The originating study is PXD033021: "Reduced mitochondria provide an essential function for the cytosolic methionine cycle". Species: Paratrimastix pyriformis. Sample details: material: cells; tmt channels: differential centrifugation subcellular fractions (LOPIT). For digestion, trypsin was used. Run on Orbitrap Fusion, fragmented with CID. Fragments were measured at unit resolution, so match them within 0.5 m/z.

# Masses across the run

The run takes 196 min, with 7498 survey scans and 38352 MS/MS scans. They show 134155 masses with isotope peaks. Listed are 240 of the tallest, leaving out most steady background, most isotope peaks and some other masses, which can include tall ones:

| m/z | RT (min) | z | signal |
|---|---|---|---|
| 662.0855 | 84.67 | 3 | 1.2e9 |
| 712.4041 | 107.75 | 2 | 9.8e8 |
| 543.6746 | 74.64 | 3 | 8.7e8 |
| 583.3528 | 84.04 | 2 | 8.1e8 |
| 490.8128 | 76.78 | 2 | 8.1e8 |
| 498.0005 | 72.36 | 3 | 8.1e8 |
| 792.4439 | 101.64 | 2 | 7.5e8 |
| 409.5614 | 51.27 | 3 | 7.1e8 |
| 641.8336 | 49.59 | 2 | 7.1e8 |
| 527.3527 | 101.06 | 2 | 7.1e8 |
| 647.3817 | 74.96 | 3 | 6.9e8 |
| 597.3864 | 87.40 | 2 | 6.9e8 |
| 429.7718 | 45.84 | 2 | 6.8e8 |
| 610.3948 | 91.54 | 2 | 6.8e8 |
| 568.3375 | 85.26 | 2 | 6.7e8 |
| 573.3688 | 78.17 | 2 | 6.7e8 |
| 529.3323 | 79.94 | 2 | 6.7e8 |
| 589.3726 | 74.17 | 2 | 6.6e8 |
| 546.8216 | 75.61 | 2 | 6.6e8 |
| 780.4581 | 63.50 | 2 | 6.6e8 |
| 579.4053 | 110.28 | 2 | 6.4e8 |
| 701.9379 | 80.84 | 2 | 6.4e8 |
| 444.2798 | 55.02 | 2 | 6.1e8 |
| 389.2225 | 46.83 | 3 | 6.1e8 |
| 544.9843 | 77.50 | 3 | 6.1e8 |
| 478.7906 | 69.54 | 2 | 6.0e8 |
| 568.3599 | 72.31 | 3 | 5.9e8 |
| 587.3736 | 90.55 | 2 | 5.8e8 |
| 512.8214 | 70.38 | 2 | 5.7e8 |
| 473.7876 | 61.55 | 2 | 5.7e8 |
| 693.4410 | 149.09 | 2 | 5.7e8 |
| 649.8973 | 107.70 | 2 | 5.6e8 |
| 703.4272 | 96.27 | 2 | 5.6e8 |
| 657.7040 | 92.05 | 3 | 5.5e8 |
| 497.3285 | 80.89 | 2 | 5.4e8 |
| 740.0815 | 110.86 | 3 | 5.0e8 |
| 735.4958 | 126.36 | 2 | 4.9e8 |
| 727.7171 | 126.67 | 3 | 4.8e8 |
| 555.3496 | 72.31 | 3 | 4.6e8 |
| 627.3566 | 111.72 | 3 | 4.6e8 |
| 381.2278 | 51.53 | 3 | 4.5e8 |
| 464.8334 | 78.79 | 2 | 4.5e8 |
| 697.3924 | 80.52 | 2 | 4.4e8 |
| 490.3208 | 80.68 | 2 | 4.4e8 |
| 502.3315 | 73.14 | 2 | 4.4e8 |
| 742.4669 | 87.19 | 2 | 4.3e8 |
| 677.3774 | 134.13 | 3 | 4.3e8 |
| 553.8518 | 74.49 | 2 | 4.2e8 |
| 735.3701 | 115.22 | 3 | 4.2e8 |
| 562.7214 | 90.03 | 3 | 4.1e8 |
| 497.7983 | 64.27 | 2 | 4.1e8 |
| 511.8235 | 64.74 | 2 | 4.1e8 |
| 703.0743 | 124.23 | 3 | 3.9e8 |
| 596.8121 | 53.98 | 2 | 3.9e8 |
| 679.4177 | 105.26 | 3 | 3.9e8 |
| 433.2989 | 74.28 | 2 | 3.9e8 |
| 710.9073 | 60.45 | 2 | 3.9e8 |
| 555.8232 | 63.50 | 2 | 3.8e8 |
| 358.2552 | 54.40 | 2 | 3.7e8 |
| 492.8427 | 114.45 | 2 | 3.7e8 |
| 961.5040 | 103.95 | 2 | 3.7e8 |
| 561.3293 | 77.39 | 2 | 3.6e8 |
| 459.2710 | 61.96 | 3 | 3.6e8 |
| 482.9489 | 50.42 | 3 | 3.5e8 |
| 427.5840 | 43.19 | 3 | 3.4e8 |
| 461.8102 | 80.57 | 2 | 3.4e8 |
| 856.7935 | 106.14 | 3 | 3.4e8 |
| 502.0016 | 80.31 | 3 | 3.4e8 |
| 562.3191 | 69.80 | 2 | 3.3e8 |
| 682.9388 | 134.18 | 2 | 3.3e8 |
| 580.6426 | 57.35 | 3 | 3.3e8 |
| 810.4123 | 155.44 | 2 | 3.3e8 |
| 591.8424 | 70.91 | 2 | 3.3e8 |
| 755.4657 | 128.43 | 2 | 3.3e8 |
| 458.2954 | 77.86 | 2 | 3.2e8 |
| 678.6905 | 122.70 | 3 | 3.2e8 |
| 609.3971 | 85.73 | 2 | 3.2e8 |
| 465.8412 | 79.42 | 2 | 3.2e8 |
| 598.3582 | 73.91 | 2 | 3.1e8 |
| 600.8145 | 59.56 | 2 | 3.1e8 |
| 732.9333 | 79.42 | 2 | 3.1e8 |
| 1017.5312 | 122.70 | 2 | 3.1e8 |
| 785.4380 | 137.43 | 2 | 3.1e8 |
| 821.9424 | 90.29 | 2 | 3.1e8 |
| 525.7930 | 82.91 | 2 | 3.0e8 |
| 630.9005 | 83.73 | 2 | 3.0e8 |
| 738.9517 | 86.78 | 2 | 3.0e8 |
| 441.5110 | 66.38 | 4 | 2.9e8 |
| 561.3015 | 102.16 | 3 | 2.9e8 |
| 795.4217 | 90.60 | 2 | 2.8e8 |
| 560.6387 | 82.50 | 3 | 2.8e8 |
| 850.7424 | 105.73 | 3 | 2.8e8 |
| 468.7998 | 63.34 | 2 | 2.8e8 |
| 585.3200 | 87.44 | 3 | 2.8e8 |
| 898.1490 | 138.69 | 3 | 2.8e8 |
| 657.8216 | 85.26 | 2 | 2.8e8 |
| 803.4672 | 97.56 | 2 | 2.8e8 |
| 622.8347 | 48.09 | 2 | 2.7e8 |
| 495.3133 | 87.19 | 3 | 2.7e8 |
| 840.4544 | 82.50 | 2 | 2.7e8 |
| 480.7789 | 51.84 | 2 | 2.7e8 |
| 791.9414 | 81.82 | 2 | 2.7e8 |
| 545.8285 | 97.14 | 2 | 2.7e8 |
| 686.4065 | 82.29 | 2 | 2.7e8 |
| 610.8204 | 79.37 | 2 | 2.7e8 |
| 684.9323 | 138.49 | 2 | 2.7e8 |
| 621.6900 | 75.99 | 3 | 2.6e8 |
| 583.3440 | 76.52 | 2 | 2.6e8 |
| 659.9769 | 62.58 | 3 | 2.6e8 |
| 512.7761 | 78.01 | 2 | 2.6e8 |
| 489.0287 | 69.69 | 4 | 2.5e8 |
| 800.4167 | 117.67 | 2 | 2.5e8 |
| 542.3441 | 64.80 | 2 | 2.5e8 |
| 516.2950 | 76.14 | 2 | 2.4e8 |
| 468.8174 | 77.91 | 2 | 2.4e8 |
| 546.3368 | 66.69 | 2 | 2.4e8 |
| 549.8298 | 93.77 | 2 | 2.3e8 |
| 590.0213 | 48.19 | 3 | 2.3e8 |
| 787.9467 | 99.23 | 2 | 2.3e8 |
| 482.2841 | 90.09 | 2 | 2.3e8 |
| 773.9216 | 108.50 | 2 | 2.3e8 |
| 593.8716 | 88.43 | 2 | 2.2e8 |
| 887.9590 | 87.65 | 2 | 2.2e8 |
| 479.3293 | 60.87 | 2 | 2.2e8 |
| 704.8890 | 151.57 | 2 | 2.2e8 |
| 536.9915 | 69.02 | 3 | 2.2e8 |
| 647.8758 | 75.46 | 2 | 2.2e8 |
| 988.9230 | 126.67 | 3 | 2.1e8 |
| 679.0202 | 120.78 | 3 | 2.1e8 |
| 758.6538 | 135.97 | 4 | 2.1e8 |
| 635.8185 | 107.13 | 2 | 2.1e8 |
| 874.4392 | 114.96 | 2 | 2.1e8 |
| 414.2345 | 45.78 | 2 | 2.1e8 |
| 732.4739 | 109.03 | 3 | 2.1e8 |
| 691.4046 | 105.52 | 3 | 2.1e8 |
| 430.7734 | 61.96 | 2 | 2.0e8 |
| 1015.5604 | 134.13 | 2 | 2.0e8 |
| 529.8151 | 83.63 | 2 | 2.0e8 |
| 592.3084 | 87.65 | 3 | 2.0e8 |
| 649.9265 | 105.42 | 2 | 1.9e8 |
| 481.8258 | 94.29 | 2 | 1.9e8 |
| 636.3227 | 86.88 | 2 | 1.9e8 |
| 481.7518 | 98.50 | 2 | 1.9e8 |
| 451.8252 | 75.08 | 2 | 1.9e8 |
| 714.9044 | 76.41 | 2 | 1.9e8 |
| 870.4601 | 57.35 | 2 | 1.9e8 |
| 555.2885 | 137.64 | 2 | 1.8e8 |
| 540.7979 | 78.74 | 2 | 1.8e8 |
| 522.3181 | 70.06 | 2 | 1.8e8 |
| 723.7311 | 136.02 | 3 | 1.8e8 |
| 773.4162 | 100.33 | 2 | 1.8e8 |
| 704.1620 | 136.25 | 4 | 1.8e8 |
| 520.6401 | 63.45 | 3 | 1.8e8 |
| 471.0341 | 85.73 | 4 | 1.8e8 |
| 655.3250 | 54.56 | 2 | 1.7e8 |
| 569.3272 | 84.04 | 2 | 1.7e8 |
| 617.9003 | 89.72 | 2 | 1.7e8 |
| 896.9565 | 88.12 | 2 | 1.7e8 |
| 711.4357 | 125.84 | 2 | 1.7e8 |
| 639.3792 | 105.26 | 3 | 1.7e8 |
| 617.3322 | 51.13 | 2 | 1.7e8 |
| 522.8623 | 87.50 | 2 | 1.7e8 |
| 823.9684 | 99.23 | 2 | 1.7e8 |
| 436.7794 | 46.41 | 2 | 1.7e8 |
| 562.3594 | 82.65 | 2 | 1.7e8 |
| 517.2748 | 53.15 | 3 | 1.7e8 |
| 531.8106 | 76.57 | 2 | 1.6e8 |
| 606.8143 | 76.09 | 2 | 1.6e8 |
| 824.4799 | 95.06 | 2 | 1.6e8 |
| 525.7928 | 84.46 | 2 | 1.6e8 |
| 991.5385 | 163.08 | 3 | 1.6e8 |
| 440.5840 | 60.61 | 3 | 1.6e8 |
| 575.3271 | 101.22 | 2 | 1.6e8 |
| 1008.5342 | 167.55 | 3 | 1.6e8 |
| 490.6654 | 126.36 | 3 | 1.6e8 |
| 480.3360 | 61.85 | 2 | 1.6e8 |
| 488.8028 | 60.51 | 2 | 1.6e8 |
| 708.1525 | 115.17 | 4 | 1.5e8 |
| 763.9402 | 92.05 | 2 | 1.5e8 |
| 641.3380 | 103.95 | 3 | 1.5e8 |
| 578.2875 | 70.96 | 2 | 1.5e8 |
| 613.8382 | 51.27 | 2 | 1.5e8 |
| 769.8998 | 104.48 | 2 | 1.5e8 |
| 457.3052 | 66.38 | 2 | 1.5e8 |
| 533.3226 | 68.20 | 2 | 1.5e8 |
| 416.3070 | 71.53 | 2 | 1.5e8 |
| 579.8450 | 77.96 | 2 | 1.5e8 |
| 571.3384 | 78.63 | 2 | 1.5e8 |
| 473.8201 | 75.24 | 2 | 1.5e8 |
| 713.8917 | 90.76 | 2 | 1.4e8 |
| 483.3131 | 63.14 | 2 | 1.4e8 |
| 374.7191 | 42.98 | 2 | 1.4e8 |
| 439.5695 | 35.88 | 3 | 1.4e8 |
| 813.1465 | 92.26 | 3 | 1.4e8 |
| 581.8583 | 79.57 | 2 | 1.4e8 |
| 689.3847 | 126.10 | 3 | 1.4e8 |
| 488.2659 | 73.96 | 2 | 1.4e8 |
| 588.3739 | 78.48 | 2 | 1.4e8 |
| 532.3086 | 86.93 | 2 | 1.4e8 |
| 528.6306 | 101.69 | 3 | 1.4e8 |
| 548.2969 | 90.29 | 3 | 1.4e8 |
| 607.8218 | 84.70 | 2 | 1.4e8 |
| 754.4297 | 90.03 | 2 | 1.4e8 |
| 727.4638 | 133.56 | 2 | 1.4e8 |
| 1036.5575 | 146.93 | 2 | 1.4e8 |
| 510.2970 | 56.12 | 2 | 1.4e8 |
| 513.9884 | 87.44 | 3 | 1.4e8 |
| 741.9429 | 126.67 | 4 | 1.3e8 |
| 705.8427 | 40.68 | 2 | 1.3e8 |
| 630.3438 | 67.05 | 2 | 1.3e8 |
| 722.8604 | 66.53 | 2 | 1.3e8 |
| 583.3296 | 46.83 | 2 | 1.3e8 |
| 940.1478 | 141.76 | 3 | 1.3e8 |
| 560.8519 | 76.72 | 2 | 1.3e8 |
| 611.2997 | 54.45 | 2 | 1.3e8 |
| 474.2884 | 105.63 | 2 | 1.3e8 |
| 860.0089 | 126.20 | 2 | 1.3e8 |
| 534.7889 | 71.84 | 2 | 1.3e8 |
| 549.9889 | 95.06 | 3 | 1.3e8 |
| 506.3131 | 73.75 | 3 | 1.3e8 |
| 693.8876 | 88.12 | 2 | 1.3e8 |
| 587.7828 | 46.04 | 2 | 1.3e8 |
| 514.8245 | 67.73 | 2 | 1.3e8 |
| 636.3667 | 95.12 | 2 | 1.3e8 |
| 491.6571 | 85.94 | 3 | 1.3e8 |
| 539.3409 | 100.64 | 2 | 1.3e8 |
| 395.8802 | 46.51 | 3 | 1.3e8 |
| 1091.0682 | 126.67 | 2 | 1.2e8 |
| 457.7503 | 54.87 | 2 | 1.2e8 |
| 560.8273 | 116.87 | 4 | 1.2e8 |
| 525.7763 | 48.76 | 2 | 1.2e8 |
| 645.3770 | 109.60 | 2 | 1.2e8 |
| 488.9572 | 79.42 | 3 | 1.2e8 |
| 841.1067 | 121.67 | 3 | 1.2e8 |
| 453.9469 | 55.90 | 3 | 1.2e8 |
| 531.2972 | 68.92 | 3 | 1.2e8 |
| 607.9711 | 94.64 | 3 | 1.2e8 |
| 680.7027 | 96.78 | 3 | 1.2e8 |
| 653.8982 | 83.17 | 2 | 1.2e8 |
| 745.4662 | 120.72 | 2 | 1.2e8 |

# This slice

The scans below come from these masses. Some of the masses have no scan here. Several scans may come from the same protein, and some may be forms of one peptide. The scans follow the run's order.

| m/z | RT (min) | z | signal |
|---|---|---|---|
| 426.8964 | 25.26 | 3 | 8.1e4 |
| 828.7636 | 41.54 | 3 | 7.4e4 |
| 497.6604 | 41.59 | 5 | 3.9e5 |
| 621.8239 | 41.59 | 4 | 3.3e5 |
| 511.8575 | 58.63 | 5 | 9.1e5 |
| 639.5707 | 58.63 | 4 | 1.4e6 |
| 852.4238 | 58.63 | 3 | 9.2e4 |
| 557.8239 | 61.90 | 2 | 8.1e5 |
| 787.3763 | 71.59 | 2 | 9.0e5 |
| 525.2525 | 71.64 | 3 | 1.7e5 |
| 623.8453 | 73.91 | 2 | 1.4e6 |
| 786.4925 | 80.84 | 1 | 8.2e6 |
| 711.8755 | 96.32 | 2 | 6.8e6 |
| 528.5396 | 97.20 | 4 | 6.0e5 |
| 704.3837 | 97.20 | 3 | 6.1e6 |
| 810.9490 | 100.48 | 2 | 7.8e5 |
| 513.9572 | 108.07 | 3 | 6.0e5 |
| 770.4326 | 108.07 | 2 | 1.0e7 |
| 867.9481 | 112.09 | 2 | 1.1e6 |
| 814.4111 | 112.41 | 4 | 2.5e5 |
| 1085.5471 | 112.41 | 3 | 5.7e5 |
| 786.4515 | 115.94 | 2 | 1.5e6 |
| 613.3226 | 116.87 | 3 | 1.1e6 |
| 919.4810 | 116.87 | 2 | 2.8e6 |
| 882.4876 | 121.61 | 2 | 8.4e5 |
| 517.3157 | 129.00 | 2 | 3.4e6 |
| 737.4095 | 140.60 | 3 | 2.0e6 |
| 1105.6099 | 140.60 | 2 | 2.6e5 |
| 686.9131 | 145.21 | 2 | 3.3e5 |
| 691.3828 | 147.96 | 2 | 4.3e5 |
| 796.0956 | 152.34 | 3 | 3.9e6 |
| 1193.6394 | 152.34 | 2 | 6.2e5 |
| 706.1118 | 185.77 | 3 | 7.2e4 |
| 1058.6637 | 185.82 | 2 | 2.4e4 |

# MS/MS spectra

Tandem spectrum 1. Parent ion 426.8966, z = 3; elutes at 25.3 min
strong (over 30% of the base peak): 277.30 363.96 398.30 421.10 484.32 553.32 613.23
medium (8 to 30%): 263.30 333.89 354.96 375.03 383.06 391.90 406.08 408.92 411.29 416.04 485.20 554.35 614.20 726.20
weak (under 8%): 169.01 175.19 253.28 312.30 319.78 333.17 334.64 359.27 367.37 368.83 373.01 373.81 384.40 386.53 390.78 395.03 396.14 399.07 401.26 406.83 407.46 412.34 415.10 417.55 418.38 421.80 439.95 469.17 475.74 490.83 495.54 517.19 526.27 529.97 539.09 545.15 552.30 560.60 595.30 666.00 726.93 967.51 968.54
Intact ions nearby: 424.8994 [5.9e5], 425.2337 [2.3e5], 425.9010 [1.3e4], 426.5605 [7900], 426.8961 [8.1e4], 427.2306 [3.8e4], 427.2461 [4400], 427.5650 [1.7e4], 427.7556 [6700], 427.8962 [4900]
Candidate sequences:
* (+229.16)-EGHIETAHR | 99%
Source protein: Phosphatidylinositol 3 (PAPYR_8247, A0ABQ8UB30)
Ions assigned: 175.19 (y(1)), 277.30 (b(3)^2), 312.30 (y(2)), 333.89 (b(4)^2), 359.27 (b(1)), 363.96 (y(6)^2), 383.06 (y(3)), 398.30 (b(5)^2), 416.04 (b(2)), 421.10 (p-H2O^3), 484.32 (y(4) or b(7)^2), 553.32 (b(3)), 554.35 (b(3) M+1), 613.23 (y(5)), 614.20 (y(5) M+1), 726.20 (y(6)), 967.51 (b(7))

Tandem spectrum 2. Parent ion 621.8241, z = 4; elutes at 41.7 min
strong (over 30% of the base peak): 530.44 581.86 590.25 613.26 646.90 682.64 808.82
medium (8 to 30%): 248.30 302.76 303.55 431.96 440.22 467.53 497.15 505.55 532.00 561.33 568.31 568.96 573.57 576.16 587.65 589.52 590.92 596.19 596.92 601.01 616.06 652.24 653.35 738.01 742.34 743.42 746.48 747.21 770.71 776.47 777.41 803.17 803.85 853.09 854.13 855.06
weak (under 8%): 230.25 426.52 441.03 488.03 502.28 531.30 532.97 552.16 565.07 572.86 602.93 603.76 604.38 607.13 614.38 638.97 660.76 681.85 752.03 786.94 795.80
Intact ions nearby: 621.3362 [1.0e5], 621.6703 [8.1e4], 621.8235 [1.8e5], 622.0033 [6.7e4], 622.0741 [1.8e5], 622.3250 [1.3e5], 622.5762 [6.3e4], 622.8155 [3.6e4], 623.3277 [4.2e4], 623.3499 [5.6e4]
Candidate sequences:
* (+229.16)-YHPDHNQGDEEAK(+229.16)EK(+229.16) | 99%
Source protein: Molecular chaperone DnaJ (PAPYR_762, A0ABQ8UUE5)
Ions assigned: 431.96 (y(3)^2 or b(9)^3), 440.22 (b(5)^2), 467.53 (y(4)^2), 502.28 (a(2)), 530.44 (b(2)), 531.30 (b(2) M+1), 532.00 (y(5)^2), 561.33 (b(7)^2), 581.86 (y(11)^3), 590.25 (b(8)^2), 682.64 (y(8)^2), 742.34 (b(4)), 746.48 (y(9)^2), 776.47 (b(11)^2)

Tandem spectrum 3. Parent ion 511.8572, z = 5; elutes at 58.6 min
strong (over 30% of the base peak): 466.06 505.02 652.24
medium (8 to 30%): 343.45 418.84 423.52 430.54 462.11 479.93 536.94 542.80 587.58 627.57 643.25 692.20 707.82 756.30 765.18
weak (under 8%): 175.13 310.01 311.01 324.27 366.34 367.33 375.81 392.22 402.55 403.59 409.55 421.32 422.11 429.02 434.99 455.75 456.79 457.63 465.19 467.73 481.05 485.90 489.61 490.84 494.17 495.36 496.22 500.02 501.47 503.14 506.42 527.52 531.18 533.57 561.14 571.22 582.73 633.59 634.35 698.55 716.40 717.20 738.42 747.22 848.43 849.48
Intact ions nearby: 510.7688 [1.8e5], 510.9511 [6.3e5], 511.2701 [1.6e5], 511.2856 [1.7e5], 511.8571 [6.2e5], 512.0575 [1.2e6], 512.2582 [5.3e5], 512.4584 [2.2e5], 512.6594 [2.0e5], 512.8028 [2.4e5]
Candidate sequences:
* (+229.16)-HHNLQAPPEETNIFHGAEER | 99%
Source protein: Pre-mRNA-processing factor 17 (PAPYR_11508, A0ABQ8U971)
Ions assigned: 175.13 (y(1)), 423.52 (y(7)^2), 430.54 (b(5)^2), 466.06 (b(6)^2), 479.93 (y(8)^2), 536.94 (y(9)^2 or y(14)-H2O^3), 542.80 (y(14)^3), 561.14 (y(5)), 587.58 (y(10)^2), 627.57 (b(9)^2), 643.25 (y(11)-NH3^2 or y(11)-H2O^2), 652.24 (y(11)^2), 692.20 (b(10)^2), 707.82 (y(12)-NH3^2 or y(12)-H2O^2), 716.40 (y(12)^2), 756.30 (y(13)-NH3^2 or y(13)-H2O^2), 765.18 (y(13)^2)

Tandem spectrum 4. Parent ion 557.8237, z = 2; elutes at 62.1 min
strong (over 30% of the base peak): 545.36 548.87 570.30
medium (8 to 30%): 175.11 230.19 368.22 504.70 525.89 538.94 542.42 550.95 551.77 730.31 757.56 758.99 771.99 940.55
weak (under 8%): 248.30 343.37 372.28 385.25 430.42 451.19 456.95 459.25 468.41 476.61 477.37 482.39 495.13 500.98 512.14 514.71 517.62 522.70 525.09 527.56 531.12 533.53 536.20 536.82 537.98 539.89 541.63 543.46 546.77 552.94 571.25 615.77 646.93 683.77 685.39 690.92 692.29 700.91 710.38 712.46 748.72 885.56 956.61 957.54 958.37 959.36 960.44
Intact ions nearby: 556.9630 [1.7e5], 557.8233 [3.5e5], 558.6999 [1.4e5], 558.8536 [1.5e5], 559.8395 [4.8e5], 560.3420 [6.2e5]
Candidate sequences:
* (+229.16)-LSDGQPLR | 60%
Source protein: Phosphatidylinositol 3 (PAPYR_8247, A0ABQ8UB30), if the peptide is right
Ions assigned: 175.11 (y(1)), 368.22 (y(3)-NH3), 385.25 (y(3)), 430.42 (b(2)), 545.36 (b(3)), 548.87 (p-H2O^2), 570.30 (y(5)), 571.25 (y(5) M+1), 685.39 (y(6)), 712.46 (b(5)-H2O), 730.31 (b(5)), 940.55 (b(7))

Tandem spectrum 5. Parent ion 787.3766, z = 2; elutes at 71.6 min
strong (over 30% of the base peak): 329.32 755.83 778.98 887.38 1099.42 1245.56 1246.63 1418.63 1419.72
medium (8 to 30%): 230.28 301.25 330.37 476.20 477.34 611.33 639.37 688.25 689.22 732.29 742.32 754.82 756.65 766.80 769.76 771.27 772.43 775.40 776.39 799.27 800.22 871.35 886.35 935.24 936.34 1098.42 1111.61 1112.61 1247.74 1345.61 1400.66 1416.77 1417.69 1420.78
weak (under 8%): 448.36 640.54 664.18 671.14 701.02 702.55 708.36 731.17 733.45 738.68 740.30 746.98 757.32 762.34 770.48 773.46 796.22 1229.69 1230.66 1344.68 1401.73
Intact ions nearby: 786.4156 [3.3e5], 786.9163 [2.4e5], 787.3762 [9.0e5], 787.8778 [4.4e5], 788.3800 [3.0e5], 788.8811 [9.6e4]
Candidate sequences:
* (+229.16)-VFYC(+57.02)SPQC(+57.02)QR | 99%
Source protein: MYND-type domain-containing protein (PAPYR_2774, A0ABQ8UQ21)
Ions assigned: 301.25 (a(1)), 329.32 (b(1)), 448.36 (a(2)), 476.20 (b(2)), 611.33 (a(3)), 639.37 (b(3)), 640.54 (b(3) M+1), 671.14 (y(5)-NH3), 688.25 (y(5)), 757.32 (y(6)-H2O), 771.27 (a(4)), 775.40 (y(6)), 776.39 (y(6) M+1), 799.27 (b(4)), 886.35 (b(5)), 935.24 (y(7)), 1098.42 (y(8)), 1111.61 (b(7)), 1245.56 (y(9))

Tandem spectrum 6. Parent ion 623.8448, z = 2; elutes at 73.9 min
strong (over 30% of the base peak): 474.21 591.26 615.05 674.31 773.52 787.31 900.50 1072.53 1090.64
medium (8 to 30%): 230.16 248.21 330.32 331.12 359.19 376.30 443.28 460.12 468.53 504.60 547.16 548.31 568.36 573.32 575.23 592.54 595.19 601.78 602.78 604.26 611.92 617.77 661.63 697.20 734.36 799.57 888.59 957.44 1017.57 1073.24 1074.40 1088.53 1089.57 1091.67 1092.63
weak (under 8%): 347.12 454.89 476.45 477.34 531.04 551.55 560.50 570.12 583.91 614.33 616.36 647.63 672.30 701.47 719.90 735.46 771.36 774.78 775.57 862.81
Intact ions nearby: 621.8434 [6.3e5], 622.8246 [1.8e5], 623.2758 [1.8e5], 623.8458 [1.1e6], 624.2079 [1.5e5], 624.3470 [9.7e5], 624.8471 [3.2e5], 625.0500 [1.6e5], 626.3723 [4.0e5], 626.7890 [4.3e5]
Candidate sequences:
* (+229.16)-EDTVIIGDR | 99%
Source protein: Dihydroxyacetone phosphatase (PAPYR_3417, A0ABQ8UMI4)
Ions assigned: 347.12 (y(3)), 359.19 (b(1)), 460.12 (y(4)), 474.21 (b(2)), 573.32 (y(5)), 575.23 (b(3)), 615.05 (p-H2O^2), 672.30 (y(6)), 674.31 (b(4)), 773.52 (y(7)), 787.31 (b(5)), 888.59 (y(8)), 900.50 (b(6)), 957.44 (b(7)), 1072.53 (b(8))

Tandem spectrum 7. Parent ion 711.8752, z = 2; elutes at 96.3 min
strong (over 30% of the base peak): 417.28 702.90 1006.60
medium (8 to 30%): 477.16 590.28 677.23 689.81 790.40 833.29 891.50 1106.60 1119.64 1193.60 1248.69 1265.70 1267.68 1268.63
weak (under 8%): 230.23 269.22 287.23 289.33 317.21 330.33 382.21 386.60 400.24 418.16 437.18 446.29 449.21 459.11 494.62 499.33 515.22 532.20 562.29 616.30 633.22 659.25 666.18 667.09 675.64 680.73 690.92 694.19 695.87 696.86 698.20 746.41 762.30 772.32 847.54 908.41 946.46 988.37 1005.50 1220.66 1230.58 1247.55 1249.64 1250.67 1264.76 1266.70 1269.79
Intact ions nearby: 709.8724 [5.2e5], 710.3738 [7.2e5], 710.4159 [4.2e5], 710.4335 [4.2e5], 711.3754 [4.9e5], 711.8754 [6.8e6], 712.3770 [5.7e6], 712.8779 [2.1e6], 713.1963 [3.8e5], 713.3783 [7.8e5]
Candidate sequences:
* (+229.16)-SC(+57.02)LSLTDLER | 99%
Source protein: Uncharacterized protein (PAPYR_5870, A0ABQ8UGV5)
Ions assigned: 287.23 (y(2)-NH3), 317.21 (b(1)), 400.24 (y(3)-NH3), 417.28 (y(3)), 418.16 (y(3) M+1), 449.21 (a(2)), 477.16 (b(2)), 532.20 (y(4)), 562.29 (a(3)), 590.28 (b(3)), 633.22 (y(5)), 659.25 (b(4)-H2O), 677.23 (b(4)), 702.90 (p-H2O^2), 746.41 (y(6)), 772.32 (b(5)-H2O), 790.40 (b(5)), 833.29 (y(7)), 891.50 (b(6)), 946.46 (y(8)), 988.37 (b(7)-H2O), 1006.60 (b(7)), 1106.60 (y(9)), 1119.64 (b(8)), 1248.69 (b(9)), 1249.64 (b(9) M+1)

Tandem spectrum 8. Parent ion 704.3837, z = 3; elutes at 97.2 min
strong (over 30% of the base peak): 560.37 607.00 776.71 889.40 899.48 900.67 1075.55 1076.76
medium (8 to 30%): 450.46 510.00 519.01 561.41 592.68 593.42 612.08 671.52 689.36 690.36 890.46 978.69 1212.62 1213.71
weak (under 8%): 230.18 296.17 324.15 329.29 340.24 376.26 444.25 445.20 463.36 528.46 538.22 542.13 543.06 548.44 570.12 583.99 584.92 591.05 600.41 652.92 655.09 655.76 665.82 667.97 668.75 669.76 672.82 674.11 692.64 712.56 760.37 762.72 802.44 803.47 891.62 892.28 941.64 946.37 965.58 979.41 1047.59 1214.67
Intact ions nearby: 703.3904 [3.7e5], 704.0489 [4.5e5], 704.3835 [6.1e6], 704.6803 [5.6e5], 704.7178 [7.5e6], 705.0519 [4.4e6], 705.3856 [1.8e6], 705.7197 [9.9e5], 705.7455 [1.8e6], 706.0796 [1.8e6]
Candidate sequences:
* (+229.16)-VTIGC(+57.02)EWHPIEPSK(+229.16) | 99%
Source protein: Pre-mRNA-processing factor 17 (PAPYR_11508, A0ABQ8U971)
Ions assigned: 329.29 (b(1)), 376.26 (y(1)), 450.46 (y(6)^2), 463.36 (y(2)), 510.00 (y(7)-H2O^2), 519.01 (y(7)^2), 538.22 (b(7)^2), 560.37 (y(3)), 561.41 (y(3) M+1), 600.41 (b(4)), 607.00 (b(8)^2), 612.08 (y(8)^2), 689.36 (y(4)), 690.36 (y(4) M+1), 760.37 (b(5)), 776.71 (b(11)^2), 802.44 (y(5)), 889.40 (b(6)), 890.46 (b(6) M+1), 899.48 (y(6)), 900.67 (y(6) M+1), 1075.55 (b(7)), 1212.62 (b(8))

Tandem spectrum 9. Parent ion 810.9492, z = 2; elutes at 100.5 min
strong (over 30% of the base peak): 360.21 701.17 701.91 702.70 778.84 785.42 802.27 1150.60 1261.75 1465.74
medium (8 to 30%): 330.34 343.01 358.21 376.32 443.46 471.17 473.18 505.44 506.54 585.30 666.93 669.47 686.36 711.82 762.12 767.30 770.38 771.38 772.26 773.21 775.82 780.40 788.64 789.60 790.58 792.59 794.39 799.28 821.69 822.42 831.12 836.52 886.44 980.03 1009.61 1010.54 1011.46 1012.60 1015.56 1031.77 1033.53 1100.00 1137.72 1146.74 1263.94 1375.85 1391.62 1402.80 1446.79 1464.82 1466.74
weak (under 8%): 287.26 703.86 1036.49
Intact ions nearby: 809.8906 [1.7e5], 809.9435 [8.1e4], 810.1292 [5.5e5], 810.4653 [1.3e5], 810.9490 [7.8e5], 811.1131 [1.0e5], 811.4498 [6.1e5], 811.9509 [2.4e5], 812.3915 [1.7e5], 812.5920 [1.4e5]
Candidate sequences:
* (+229.16)-GAINTVTFIDNAR | 99%
Source protein: Pre-mRNA-processing factor 17 (PAPYR_11508, A0ABQ8U971)
Ions assigned: 287.26 (b(1)), 330.34 (a(2)), 358.21 (b(2)), 360.21 (y(3)), 443.46 (a(3)), 471.17 (b(3)), 585.30 (b(4)), 669.47 (b(5)-NH3), 686.36 (b(5)), 785.42 (b(6)), 802.27 (p-H2O^2), 836.52 (y(7)), 886.44 (b(7)), 1015.56 (b(8)-H2O), 1033.53 (b(8)), 1036.49 (y(9)), 1146.74 (b(9)), 1150.60 (y(10)), 1261.75 (b(10)), 1375.85 (b(11)), 1446.79 (b(12))

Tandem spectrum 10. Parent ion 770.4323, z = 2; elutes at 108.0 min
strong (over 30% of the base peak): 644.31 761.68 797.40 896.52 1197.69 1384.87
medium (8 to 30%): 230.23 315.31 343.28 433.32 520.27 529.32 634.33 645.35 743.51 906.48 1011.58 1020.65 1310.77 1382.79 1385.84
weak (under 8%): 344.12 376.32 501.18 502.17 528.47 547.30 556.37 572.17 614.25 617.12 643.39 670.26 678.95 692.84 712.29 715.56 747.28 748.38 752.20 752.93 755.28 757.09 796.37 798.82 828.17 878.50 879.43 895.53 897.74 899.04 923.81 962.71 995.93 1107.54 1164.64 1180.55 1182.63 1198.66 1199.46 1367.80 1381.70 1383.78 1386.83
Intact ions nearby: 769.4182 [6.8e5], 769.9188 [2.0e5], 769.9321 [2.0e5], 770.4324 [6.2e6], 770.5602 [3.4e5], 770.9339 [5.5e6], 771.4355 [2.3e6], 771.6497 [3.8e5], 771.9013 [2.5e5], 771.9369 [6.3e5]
Candidate sequences:
* (+229.16)-IWDVYNSGK(+229.16) | 99%
Source protein: Pre-mRNA-processing factor 17 (PAPYR_11508, A0ABQ8U971)
Ions assigned: 315.31 (a(1)), 343.28 (b(1)), 376.32 (y(1)), 433.32 (y(2)), 520.27 (y(3)), 529.32 (b(2)), 634.33 (y(4)), 644.31 (b(3)), 645.35 (b(3) M+1), 743.51 (b(4)), 761.68 (p-H2O^2), 797.40 (y(5)), 896.52 (y(6)), 906.48 (b(5)), 1011.58 (y(7)), 1020.65 (b(6)), 1107.54 (b(7)), 1164.64 (b(8)), 1180.55 (y(8)-NH3), 1197.69 (y(8)), 1198.66 (y(8) M+1)

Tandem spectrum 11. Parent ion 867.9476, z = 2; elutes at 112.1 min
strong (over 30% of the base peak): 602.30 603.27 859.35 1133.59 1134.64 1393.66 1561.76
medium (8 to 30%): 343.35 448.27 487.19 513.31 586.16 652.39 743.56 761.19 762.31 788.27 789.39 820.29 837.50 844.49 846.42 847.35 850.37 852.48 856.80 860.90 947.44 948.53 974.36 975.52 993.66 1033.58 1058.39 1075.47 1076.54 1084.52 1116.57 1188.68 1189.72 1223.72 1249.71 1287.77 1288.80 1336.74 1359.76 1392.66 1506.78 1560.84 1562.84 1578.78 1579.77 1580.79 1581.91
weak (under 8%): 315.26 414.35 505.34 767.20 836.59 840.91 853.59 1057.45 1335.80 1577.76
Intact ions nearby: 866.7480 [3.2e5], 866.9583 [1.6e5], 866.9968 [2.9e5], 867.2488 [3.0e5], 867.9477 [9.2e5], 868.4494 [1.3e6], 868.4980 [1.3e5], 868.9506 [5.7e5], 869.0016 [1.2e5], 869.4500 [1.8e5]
Candidate sequences:
* (+229.16)-LGSDGEWTLVASDR | 99%
Source protein: MYND-type domain-containing protein (PAPYR_2774, A0ABQ8UQ21)
Ions assigned: 315.26 (a(1)), 343.35 (b(1)), 448.27 (y(4)), 487.19 (b(3)), 602.30 (b(4)), 603.27 (b(4) M+1), 788.27 (b(6)), 789.39 (b(6) M+1), 859.35 (p-H2O^2), 947.44 (y(8)), 974.36 (b(7)), 975.52 (b(7) M+1), 1057.45 (b(8)-H2O), 1075.47 (b(8)), 1076.54 (y(9)), 1116.57 (y(10)-NH3), 1133.59 (y(10)), 1188.68 (b(9)), 1287.77 (b(10)), 1335.80 (y(12)), 1392.66 (y(13)), 1560.84 (b(13))

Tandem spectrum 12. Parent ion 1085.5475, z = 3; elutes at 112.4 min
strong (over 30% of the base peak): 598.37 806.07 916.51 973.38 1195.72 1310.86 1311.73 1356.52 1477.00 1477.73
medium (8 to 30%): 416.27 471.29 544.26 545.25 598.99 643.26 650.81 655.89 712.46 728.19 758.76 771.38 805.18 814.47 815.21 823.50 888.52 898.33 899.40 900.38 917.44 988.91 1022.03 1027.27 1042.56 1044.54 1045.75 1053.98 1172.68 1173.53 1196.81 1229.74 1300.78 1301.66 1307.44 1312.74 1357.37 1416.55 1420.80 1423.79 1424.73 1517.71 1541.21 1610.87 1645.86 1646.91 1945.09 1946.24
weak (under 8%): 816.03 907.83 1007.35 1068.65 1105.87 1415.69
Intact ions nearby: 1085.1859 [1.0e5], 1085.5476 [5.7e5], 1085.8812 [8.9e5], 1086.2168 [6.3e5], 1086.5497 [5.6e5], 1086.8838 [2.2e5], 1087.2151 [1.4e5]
Candidate sequences:
* (+229.16)-VAAQESTQQGADTEWIDPAQQQVQLGAR | 99%
Source protein: Uncharacterized protein (PAPYR_5870, A0ABQ8UGV5)
Ions assigned: 416.27 (y(4)), 471.29 (b(3)), 544.26 (y(5)), 545.25 (y(5) M+1), 598.37 (y(11)^2), 643.26 (y(6)), 655.89 (y(12)^2), 712.46 (y(13)^2), 771.38 (y(7)), 814.47 (b(14)-H2O^2), 823.50 (b(14)^2), 888.52 (a(7)), 899.40 (y(8)), 900.38 (y(8) M+1), 916.51 (b(7) or b(15)^2), 973.38 (b(16)^2), 1044.54 (b(8)), 1172.68 (b(9)), 1173.53 (b(9) M+1), 1195.72 (y(11)), 1196.81 (y(11) M+1), 1229.74 (b(10)), 1300.78 (b(11)), 1301.66 (b(11) M+1), 1310.86 (y(12)), 1311.73 (y(12) M+1), 1356.52 (b(23)^2), 1415.69 (b(12)), 1423.79 (y(13)), 1424.73 (y(13) M+1), 1477.00 (b(25)^2), 1541.21 (b(27)^2), 1645.86 (b(14)), 1646.91 (b(14) M+1), 1945.09 (b(16)), 1946.24 (b(16) M+1)

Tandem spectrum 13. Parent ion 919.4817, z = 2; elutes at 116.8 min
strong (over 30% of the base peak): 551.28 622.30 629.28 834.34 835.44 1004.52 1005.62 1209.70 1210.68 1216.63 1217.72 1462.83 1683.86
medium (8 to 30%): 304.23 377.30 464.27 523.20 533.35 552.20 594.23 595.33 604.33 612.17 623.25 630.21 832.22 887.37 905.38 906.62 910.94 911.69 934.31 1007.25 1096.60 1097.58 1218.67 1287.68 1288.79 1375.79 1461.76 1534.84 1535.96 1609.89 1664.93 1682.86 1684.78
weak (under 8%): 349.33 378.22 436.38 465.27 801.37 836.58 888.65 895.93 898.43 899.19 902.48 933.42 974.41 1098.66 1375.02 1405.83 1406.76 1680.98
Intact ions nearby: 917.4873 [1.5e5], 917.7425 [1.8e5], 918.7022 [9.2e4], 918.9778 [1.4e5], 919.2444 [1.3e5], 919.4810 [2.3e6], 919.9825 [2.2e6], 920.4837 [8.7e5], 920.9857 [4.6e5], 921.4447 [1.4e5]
Candidate sequences:
* (+229.16)-FSSAPDVYLPVEER | 99%
Source protein: Pre-mRNA-processing factor 17 (PAPYR_11508, A0ABQ8U971)
Ions assigned: 304.23 (y(2)), 349.33 (a(1)), 377.30 (b(1)), 436.38 (a(2)), 464.27 (b(2)), 465.27 (b(2) M+1), 523.20 (a(3)), 533.35 (b(3)-H2O), 551.28 (b(3)), 552.20 (b(3) M+1), 594.23 (a(4)), 604.33 (b(4)-H2O), 622.30 (b(4)), 629.28 (y(5)), 630.21 (y(5) M+1), 834.34 (b(6)), 887.37 (y(7)-H2O), 905.38 (y(7)), 933.42 (b(7)), 1004.52 (y(8)), 1096.60 (b(8)), 1209.70 (b(9)), 1216.63 (y(10)), 1287.68 (y(11)), 1405.83 (b(11)), 1461.76 (y(13)), 1534.84 (b(12))

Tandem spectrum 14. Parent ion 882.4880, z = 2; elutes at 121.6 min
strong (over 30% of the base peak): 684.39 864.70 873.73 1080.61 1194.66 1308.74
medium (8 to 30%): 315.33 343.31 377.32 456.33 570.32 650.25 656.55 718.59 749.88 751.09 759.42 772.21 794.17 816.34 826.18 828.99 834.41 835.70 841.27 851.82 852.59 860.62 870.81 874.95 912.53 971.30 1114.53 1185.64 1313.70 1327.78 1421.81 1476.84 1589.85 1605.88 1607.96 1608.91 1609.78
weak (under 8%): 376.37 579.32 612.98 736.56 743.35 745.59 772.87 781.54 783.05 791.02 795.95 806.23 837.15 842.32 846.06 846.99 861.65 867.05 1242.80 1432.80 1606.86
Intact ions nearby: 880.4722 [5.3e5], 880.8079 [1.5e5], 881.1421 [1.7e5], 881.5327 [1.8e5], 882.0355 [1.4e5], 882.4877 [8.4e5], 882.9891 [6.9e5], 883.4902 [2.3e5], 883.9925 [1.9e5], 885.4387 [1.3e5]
Candidate sequences:
* (+229.16)-LLNNPMTTAGAYLR | 99%
Source protein: Uncharacterized protein (PAPYR_1825, A0ABQ8URD0)
Ions assigned: 315.33 (a(1)), 343.31 (b(1)), 376.37 (y(7)^2), 456.33 (b(2)), 570.32 (b(3)), 579.32 (y(5)), 650.25 (y(6)), 656.55 (a(4)), 684.39 (b(4)), 781.54 (b(5)), 834.41 (y(8)-H2O), 873.73 (p-H2O^2), 912.53 (b(6)), 1080.61 (y(10)), 1114.53 (b(8)), 1185.64 (b(9)), 1194.66 (y(11)), 1242.80 (b(10)), 1308.74 (y(12)), 1313.70 (b(11)), 1421.81 (y(13)), 1476.84 (b(12)), 1589.85 (b(13))

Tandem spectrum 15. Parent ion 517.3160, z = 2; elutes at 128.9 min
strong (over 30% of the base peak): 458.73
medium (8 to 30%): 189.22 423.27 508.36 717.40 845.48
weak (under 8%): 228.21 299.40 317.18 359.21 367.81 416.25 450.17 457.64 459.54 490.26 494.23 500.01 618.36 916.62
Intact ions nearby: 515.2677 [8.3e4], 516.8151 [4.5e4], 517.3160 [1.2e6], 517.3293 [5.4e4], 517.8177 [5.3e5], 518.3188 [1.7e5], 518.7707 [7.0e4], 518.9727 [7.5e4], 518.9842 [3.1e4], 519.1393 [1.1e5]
Candidate sequences:
* (+229.16)-LFQVQAV | 99%
Source protein: Uncharacterized protein (PAPYR_1825, A0ABQ8URD0)
Ions assigned: 189.22 (y(2)), 317.18 (y(3)), 490.26 (b(2)), 508.36 (p-H2O^2), 618.36 (b(3)), 717.40 (b(4)), 845.48 (b(5)), 916.62 (b(6))

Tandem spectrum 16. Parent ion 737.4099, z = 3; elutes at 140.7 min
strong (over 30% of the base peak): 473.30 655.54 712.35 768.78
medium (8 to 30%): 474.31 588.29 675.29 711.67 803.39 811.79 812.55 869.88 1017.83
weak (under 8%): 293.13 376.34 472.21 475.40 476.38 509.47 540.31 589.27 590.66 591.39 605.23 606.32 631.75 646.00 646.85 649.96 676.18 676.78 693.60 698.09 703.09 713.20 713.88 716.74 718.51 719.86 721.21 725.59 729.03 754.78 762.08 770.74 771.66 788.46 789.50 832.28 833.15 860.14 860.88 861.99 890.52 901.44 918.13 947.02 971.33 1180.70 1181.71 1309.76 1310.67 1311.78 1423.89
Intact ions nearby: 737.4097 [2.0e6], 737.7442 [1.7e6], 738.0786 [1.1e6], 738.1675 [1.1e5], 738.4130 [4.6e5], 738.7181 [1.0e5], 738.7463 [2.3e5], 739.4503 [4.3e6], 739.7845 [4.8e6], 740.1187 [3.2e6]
Candidate sequences:
* (+229.16)-FVEINNAYEILSDPK(+229.16) | 99%
Source protein: Molecular chaperone DnaJ (PAPYR_762, A0ABQ8UUE5)
Ions assigned: 376.34 (y(1)), 473.30 (y(2)), 474.31 (y(2) M+1), 509.47 (b(7)^2), 588.29 (y(3)), 589.27 (y(3) M+1), 655.54 (b(9)^2), 675.29 (y(4)), 676.18 (y(4) M+1), 712.35 (b(10)^2), 718.51 (b(4)), 768.78 (b(11)^2), 788.46 (y(5)), 789.50 (y(5) M+1), 803.39 (y(12)^2), 811.79 (b(12)^2), 869.88 (b(13)^2), 901.44 (y(6)), 1017.83 (b(7)), 1180.70 (b(8)), 1181.71 (b(8) M+1), 1309.76 (b(9)), 1310.67 (b(9) M+1)

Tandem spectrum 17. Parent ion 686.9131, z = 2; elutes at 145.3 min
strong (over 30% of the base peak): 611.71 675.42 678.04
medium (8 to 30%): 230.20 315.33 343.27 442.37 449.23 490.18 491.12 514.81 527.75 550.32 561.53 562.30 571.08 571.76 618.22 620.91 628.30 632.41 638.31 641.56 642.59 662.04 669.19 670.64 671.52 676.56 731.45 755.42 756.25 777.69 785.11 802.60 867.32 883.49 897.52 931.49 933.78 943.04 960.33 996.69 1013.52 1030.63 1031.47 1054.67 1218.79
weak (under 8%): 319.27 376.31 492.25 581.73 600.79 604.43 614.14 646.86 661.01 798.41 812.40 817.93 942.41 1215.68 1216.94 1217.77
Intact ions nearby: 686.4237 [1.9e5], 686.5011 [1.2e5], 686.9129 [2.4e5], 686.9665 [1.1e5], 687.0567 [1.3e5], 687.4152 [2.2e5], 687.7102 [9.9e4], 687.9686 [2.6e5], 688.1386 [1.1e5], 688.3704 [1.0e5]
Candidate sequences:
* (+229.16)-LVEALGALMAR | 99%
Source protein: Phosphatidylinositol 3 (PAPYR_8247, A0ABQ8UB30)
Ions assigned: 315.33 (a(1)), 343.27 (b(1)), 442.37 (b(2)), 490.18 (y(4)), 561.53 (y(5)), 618.22 (y(6)), 642.59 (b(4)), 678.04 (p-H2O^2), 731.45 (y(7)), 755.42 (b(5)), 802.60 (y(8)), 812.40 (b(6)), 883.49 (b(7)), 931.49 (y(9)), 996.69 (b(8)), 1013.52 (y(10)-NH3), 1030.63 (y(10)), 1031.47 (y(10) M+1)

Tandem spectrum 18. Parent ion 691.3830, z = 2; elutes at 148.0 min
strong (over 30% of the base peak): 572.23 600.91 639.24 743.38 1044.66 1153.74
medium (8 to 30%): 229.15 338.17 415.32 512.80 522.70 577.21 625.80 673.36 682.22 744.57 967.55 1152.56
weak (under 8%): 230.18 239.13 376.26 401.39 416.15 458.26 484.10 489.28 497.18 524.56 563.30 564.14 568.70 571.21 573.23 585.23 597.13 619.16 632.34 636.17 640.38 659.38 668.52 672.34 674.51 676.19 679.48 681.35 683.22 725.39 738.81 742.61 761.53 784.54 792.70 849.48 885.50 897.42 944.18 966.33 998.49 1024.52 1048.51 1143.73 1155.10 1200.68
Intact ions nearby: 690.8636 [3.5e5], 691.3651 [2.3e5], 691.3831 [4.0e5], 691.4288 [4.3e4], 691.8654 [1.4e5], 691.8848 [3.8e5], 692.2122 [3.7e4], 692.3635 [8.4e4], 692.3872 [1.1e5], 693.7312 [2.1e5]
Candidate sequences:
* (+229.16)-LLESAPGFVGY | 99%
Source protein: Uncharacterized protein (PAPYR_1825, A0ABQ8URD0)
Ions assigned: 239.13 (y(2)), 338.17 (y(3)), 639.24 (y(6)), 640.38 (y(6) M+1), 672.34 (b(4)), 682.22 (p-H2O^2), 725.39 (b(5)-H2O), 743.38 (b(5)), 744.57 (b(5) M+1), 897.42 (b(7)), 1044.66 (b(8)), 1143.73 (b(9)), 1200.68 (b(10))

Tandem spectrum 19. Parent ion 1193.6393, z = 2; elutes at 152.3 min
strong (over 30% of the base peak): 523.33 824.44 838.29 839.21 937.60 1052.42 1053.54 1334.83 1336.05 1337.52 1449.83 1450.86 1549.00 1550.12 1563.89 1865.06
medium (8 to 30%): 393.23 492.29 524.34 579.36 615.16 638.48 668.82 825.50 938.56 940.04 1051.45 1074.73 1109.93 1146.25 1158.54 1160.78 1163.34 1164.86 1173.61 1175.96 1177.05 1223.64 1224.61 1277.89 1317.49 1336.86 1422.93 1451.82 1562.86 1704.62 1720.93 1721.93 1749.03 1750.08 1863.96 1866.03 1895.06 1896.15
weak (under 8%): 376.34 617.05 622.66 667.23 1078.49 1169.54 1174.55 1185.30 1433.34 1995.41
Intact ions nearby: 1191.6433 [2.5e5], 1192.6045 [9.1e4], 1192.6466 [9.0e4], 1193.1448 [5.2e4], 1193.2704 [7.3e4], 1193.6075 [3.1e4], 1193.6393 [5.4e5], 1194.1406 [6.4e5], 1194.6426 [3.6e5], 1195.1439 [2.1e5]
Candidate sequences:
* (+229.16)-YVSSGDVDGNLIIWDFK(+229.16) | 99%
Source protein: Pre-mRNA-processing factor 17 (PAPYR_11508, A0ABQ8U971)
Ions assigned: 376.34 (y(1)), 393.23 (b(1)), 492.29 (b(2)), 523.33 (y(2)), 524.34 (y(2) M+1), 579.36 (b(3)), 638.48 (y(3)), 824.44 (y(4)), 825.50 (y(4) M+1), 838.29 (b(6)), 839.21 (b(6) M+1), 937.60 (y(5)), 938.56 (y(5) M+1), 1052.42 (b(8)), 1053.54 (b(8) M+1), 1223.64 (b(10)), 1277.89 (y(8)), 1334.83 (y(9)), 1449.83 (y(10)), 1549.00 (y(11)), 1562.86 (b(13)), 1720.93 (y(13)), 1721.93 (y(13) M+1), 1749.03 (b(14)), 1863.96 (b(15)), 1895.06 (y(15))

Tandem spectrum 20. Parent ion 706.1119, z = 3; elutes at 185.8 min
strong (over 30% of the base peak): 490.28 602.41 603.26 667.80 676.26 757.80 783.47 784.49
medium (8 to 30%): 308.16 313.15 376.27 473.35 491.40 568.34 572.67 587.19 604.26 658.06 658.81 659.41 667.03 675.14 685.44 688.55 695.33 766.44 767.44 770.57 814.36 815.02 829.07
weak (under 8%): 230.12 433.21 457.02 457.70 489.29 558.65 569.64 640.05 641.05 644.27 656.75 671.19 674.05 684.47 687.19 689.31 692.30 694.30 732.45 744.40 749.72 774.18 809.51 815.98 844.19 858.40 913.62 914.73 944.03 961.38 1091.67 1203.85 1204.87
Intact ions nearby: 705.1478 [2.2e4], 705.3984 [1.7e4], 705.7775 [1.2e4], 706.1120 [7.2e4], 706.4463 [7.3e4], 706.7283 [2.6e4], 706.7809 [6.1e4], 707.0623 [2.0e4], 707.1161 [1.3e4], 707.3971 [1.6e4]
Candidate sequences:
* (+229.16)-VIELVPPLLFYLNK(+229.16) | 99%
Source protein: Uncharacterized protein (PAPYR_1825, A0ABQ8URD0)
Ions assigned: 376.27 (y(1)), 473.35 (y(2)-NH3), 489.29 (b(7)^2), 490.28 (y(2)), 491.40 (y(2) M+1), 602.41 (b(9)^2), 603.26 (y(3)), 604.26 (y(3) M+1), 667.03 (b(10)-H2O^2), 667.80 (y(9)^2), 676.26 (b(10)^2), 684.47 (b(4)), 757.80 (b(11)^2), 766.44 (y(4)), 783.47 (b(5)), 784.49 (b(5) M+1), 814.36 (b(12)^2), 829.07 (y(12)-H2O^2), 913.62 (y(5)), 1203.85 (b(9))

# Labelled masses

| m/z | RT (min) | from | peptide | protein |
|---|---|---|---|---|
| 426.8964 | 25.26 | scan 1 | (+229.16)-EGHIETAHR | Phosphatidylinositol 3 (A0ABQ8UB30) |
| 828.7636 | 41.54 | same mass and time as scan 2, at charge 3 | (+229.16)-YHPDHNQGDEEAK(+229.16)EK(+229.16) | Molecular chaperone DnaJ (A0ABQ8UUE5) |
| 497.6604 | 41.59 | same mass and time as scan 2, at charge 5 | (+229.16)-YHPDHNQGDEEAK(+229.16)EK(+229.16) | Molecular chaperone DnaJ (A0ABQ8UUE5) |
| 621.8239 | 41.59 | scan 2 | (+229.16)-YHPDHNQGDEEAK(+229.16)EK(+229.16) | Molecular chaperone DnaJ (A0ABQ8UUE5) |
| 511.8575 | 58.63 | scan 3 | (+229.16)-HHNLQAPPEETNIFHGAEER | Pre-mRNA-processing factor 17 (A0ABQ8U971) |
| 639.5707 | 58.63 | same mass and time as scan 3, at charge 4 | (+229.16)-HHNLQAPPEETNIFHGAEER | Pre-mRNA-processing factor 17 (A0ABQ8U971) |
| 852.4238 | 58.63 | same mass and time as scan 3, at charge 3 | (+229.16)-HHNLQAPPEETNIFHGAEER | Pre-mRNA-processing factor 17 (A0ABQ8U971) |
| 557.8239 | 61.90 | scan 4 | (+229.16)-LSDGQPLR (uncertain) | Phosphatidylinositol 3 (A0ABQ8UB30), if the peptide is right |
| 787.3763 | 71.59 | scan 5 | (+229.16)-VFYC(+57.02)SPQC(+57.02)QR | MYND-type domain-containing protein (A0ABQ8UQ21) |
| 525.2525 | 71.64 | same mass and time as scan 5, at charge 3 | (+229.16)-VFYC(+57.02)SPQC(+57.02)QR | MYND-type domain-containing protein (A0ABQ8UQ21) |
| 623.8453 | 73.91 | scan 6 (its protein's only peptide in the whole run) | (+229.16)-EDTVIIGDR | Dihydroxyacetone phosphatase (A0ABQ8UMI4) (rests on one peptide) |
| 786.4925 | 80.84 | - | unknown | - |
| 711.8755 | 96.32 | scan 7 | (+229.16)-SC(+57.02)LSLTDLER | Uncharacterized protein (A0ABQ8UGV5) |
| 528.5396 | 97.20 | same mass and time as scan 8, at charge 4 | (+229.16)-VTIGC(+57.02)EWHPIEPSK(+229.16) | Pre-mRNA-processing factor 17 (A0ABQ8U971) |
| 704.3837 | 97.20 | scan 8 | (+229.16)-VTIGC(+57.02)EWHPIEPSK(+229.16) | Pre-mRNA-processing factor 17 (A0ABQ8U971) |
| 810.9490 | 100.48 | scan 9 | (+229.16)-GAINTVTFIDNAR | Pre-mRNA-processing factor 17 (A0ABQ8U971) |
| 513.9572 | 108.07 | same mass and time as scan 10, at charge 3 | (+229.16)-IWDVYNSGK(+229.16) | Pre-mRNA-processing factor 17 (A0ABQ8U971) |
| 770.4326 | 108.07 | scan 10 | (+229.16)-IWDVYNSGK(+229.16) | Pre-mRNA-processing factor 17 (A0ABQ8U971) |
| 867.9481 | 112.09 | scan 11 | (+229.16)-LGSDGEWTLVASDR | MYND-type domain-containing protein (A0ABQ8UQ21) |
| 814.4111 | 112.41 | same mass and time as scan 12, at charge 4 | (+229.16)-VAAQESTQQGADTEWIDPAQQQVQLGAR | Uncharacterized protein (A0ABQ8UGV5) |
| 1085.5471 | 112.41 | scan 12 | (+229.16)-VAAQESTQQGADTEWIDPAQQQVQLGAR | Uncharacterized protein (A0ABQ8UGV5) |
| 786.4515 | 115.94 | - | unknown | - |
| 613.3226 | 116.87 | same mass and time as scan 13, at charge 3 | (+229.16)-FSSAPDVYLPVEER | Pre-mRNA-processing factor 17 (A0ABQ8U971) |
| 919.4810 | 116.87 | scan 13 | (+229.16)-FSSAPDVYLPVEER | Pre-mRNA-processing factor 17 (A0ABQ8U971) |
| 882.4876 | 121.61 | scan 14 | (+229.16)-LLNNPMTTAGAYLR | Uncharacterized protein (A0ABQ8URD0) |
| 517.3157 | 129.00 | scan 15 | (+229.16)-LFQVQAV | Uncharacterized protein (A0ABQ8URD0) |
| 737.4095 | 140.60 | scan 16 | (+229.16)-FVEINNAYEILSDPK(+229.16) | Molecular chaperone DnaJ (A0ABQ8UUE5) |
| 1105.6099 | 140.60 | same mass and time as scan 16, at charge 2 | (+229.16)-FVEINNAYEILSDPK(+229.16) | Molecular chaperone DnaJ (A0ABQ8UUE5) |
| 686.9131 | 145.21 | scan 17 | (+229.16)-LVEALGALMAR | Phosphatidylinositol 3 (A0ABQ8UB30) |
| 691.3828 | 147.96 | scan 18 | (+229.16)-LLESAPGFVGY | Uncharacterized protein (A0ABQ8URD0) |
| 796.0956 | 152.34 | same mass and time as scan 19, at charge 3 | (+229.16)-YVSSGDVDGNLIIWDFK(+229.16) | Pre-mRNA-processing factor 17 (A0ABQ8U971) |
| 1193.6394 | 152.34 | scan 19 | (+229.16)-YVSSGDVDGNLIIWDFK(+229.16) | Pre-mRNA-processing factor 17 (A0ABQ8U971) |
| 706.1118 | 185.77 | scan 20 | (+229.16)-VIELVPPLLFYLNK(+229.16) | Uncharacterized protein (A0ABQ8URD0) |
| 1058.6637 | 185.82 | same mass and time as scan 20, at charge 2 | (+229.16)-VIELVPPLLFYLNK(+229.16) | Uncharacterized protein (A0ABQ8URD0) |

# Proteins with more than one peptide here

- Scans 1 and 17: 2 peptides of Phosphatidylinositol 3 (PAPYR_8247, A0ABQ8UB30). These scans cover residues 1110-1120 and 2250-2258 of its 3337 residues. Scan 4 may belong here too.
- Scans 2 and 16: 2 peptides of Molecular chaperone DnaJ (PAPYR_762, A0ABQ8UUE5). These scans cover residues 60-89 of its 193 residues.
- Scans 3, 8, 9, 10, 13 and 19: 6 peptides of Pre-mRNA-processing factor 17 (PAPYR_11508, A0ABQ8U971). These scans cover residues 8-21, 318-337, 399-407, 506-518, 609-625 and 639-652 of its 666 residues.
- Scans 5 and 11: 2 peptides of MYND-type domain-containing protein (PAPYR_2774, A0ABQ8UQ21). These scans cover residues 179-192 and 273-282 of its 350 residues.
- Scans 7 and 12: 2 peptides of Uncharacterized protein (PAPYR_5870, A0ABQ8UGV5). These scans cover residues 67-104 of its 256 residues.
- Scans 14, 15, 18 and 20: 4 peptides of Uncharacterized protein (PAPYR_1825, A0ABQ8URD0). These scans cover residues 351-364, 383-393, 400-413 and 759-765 of its 765 residues.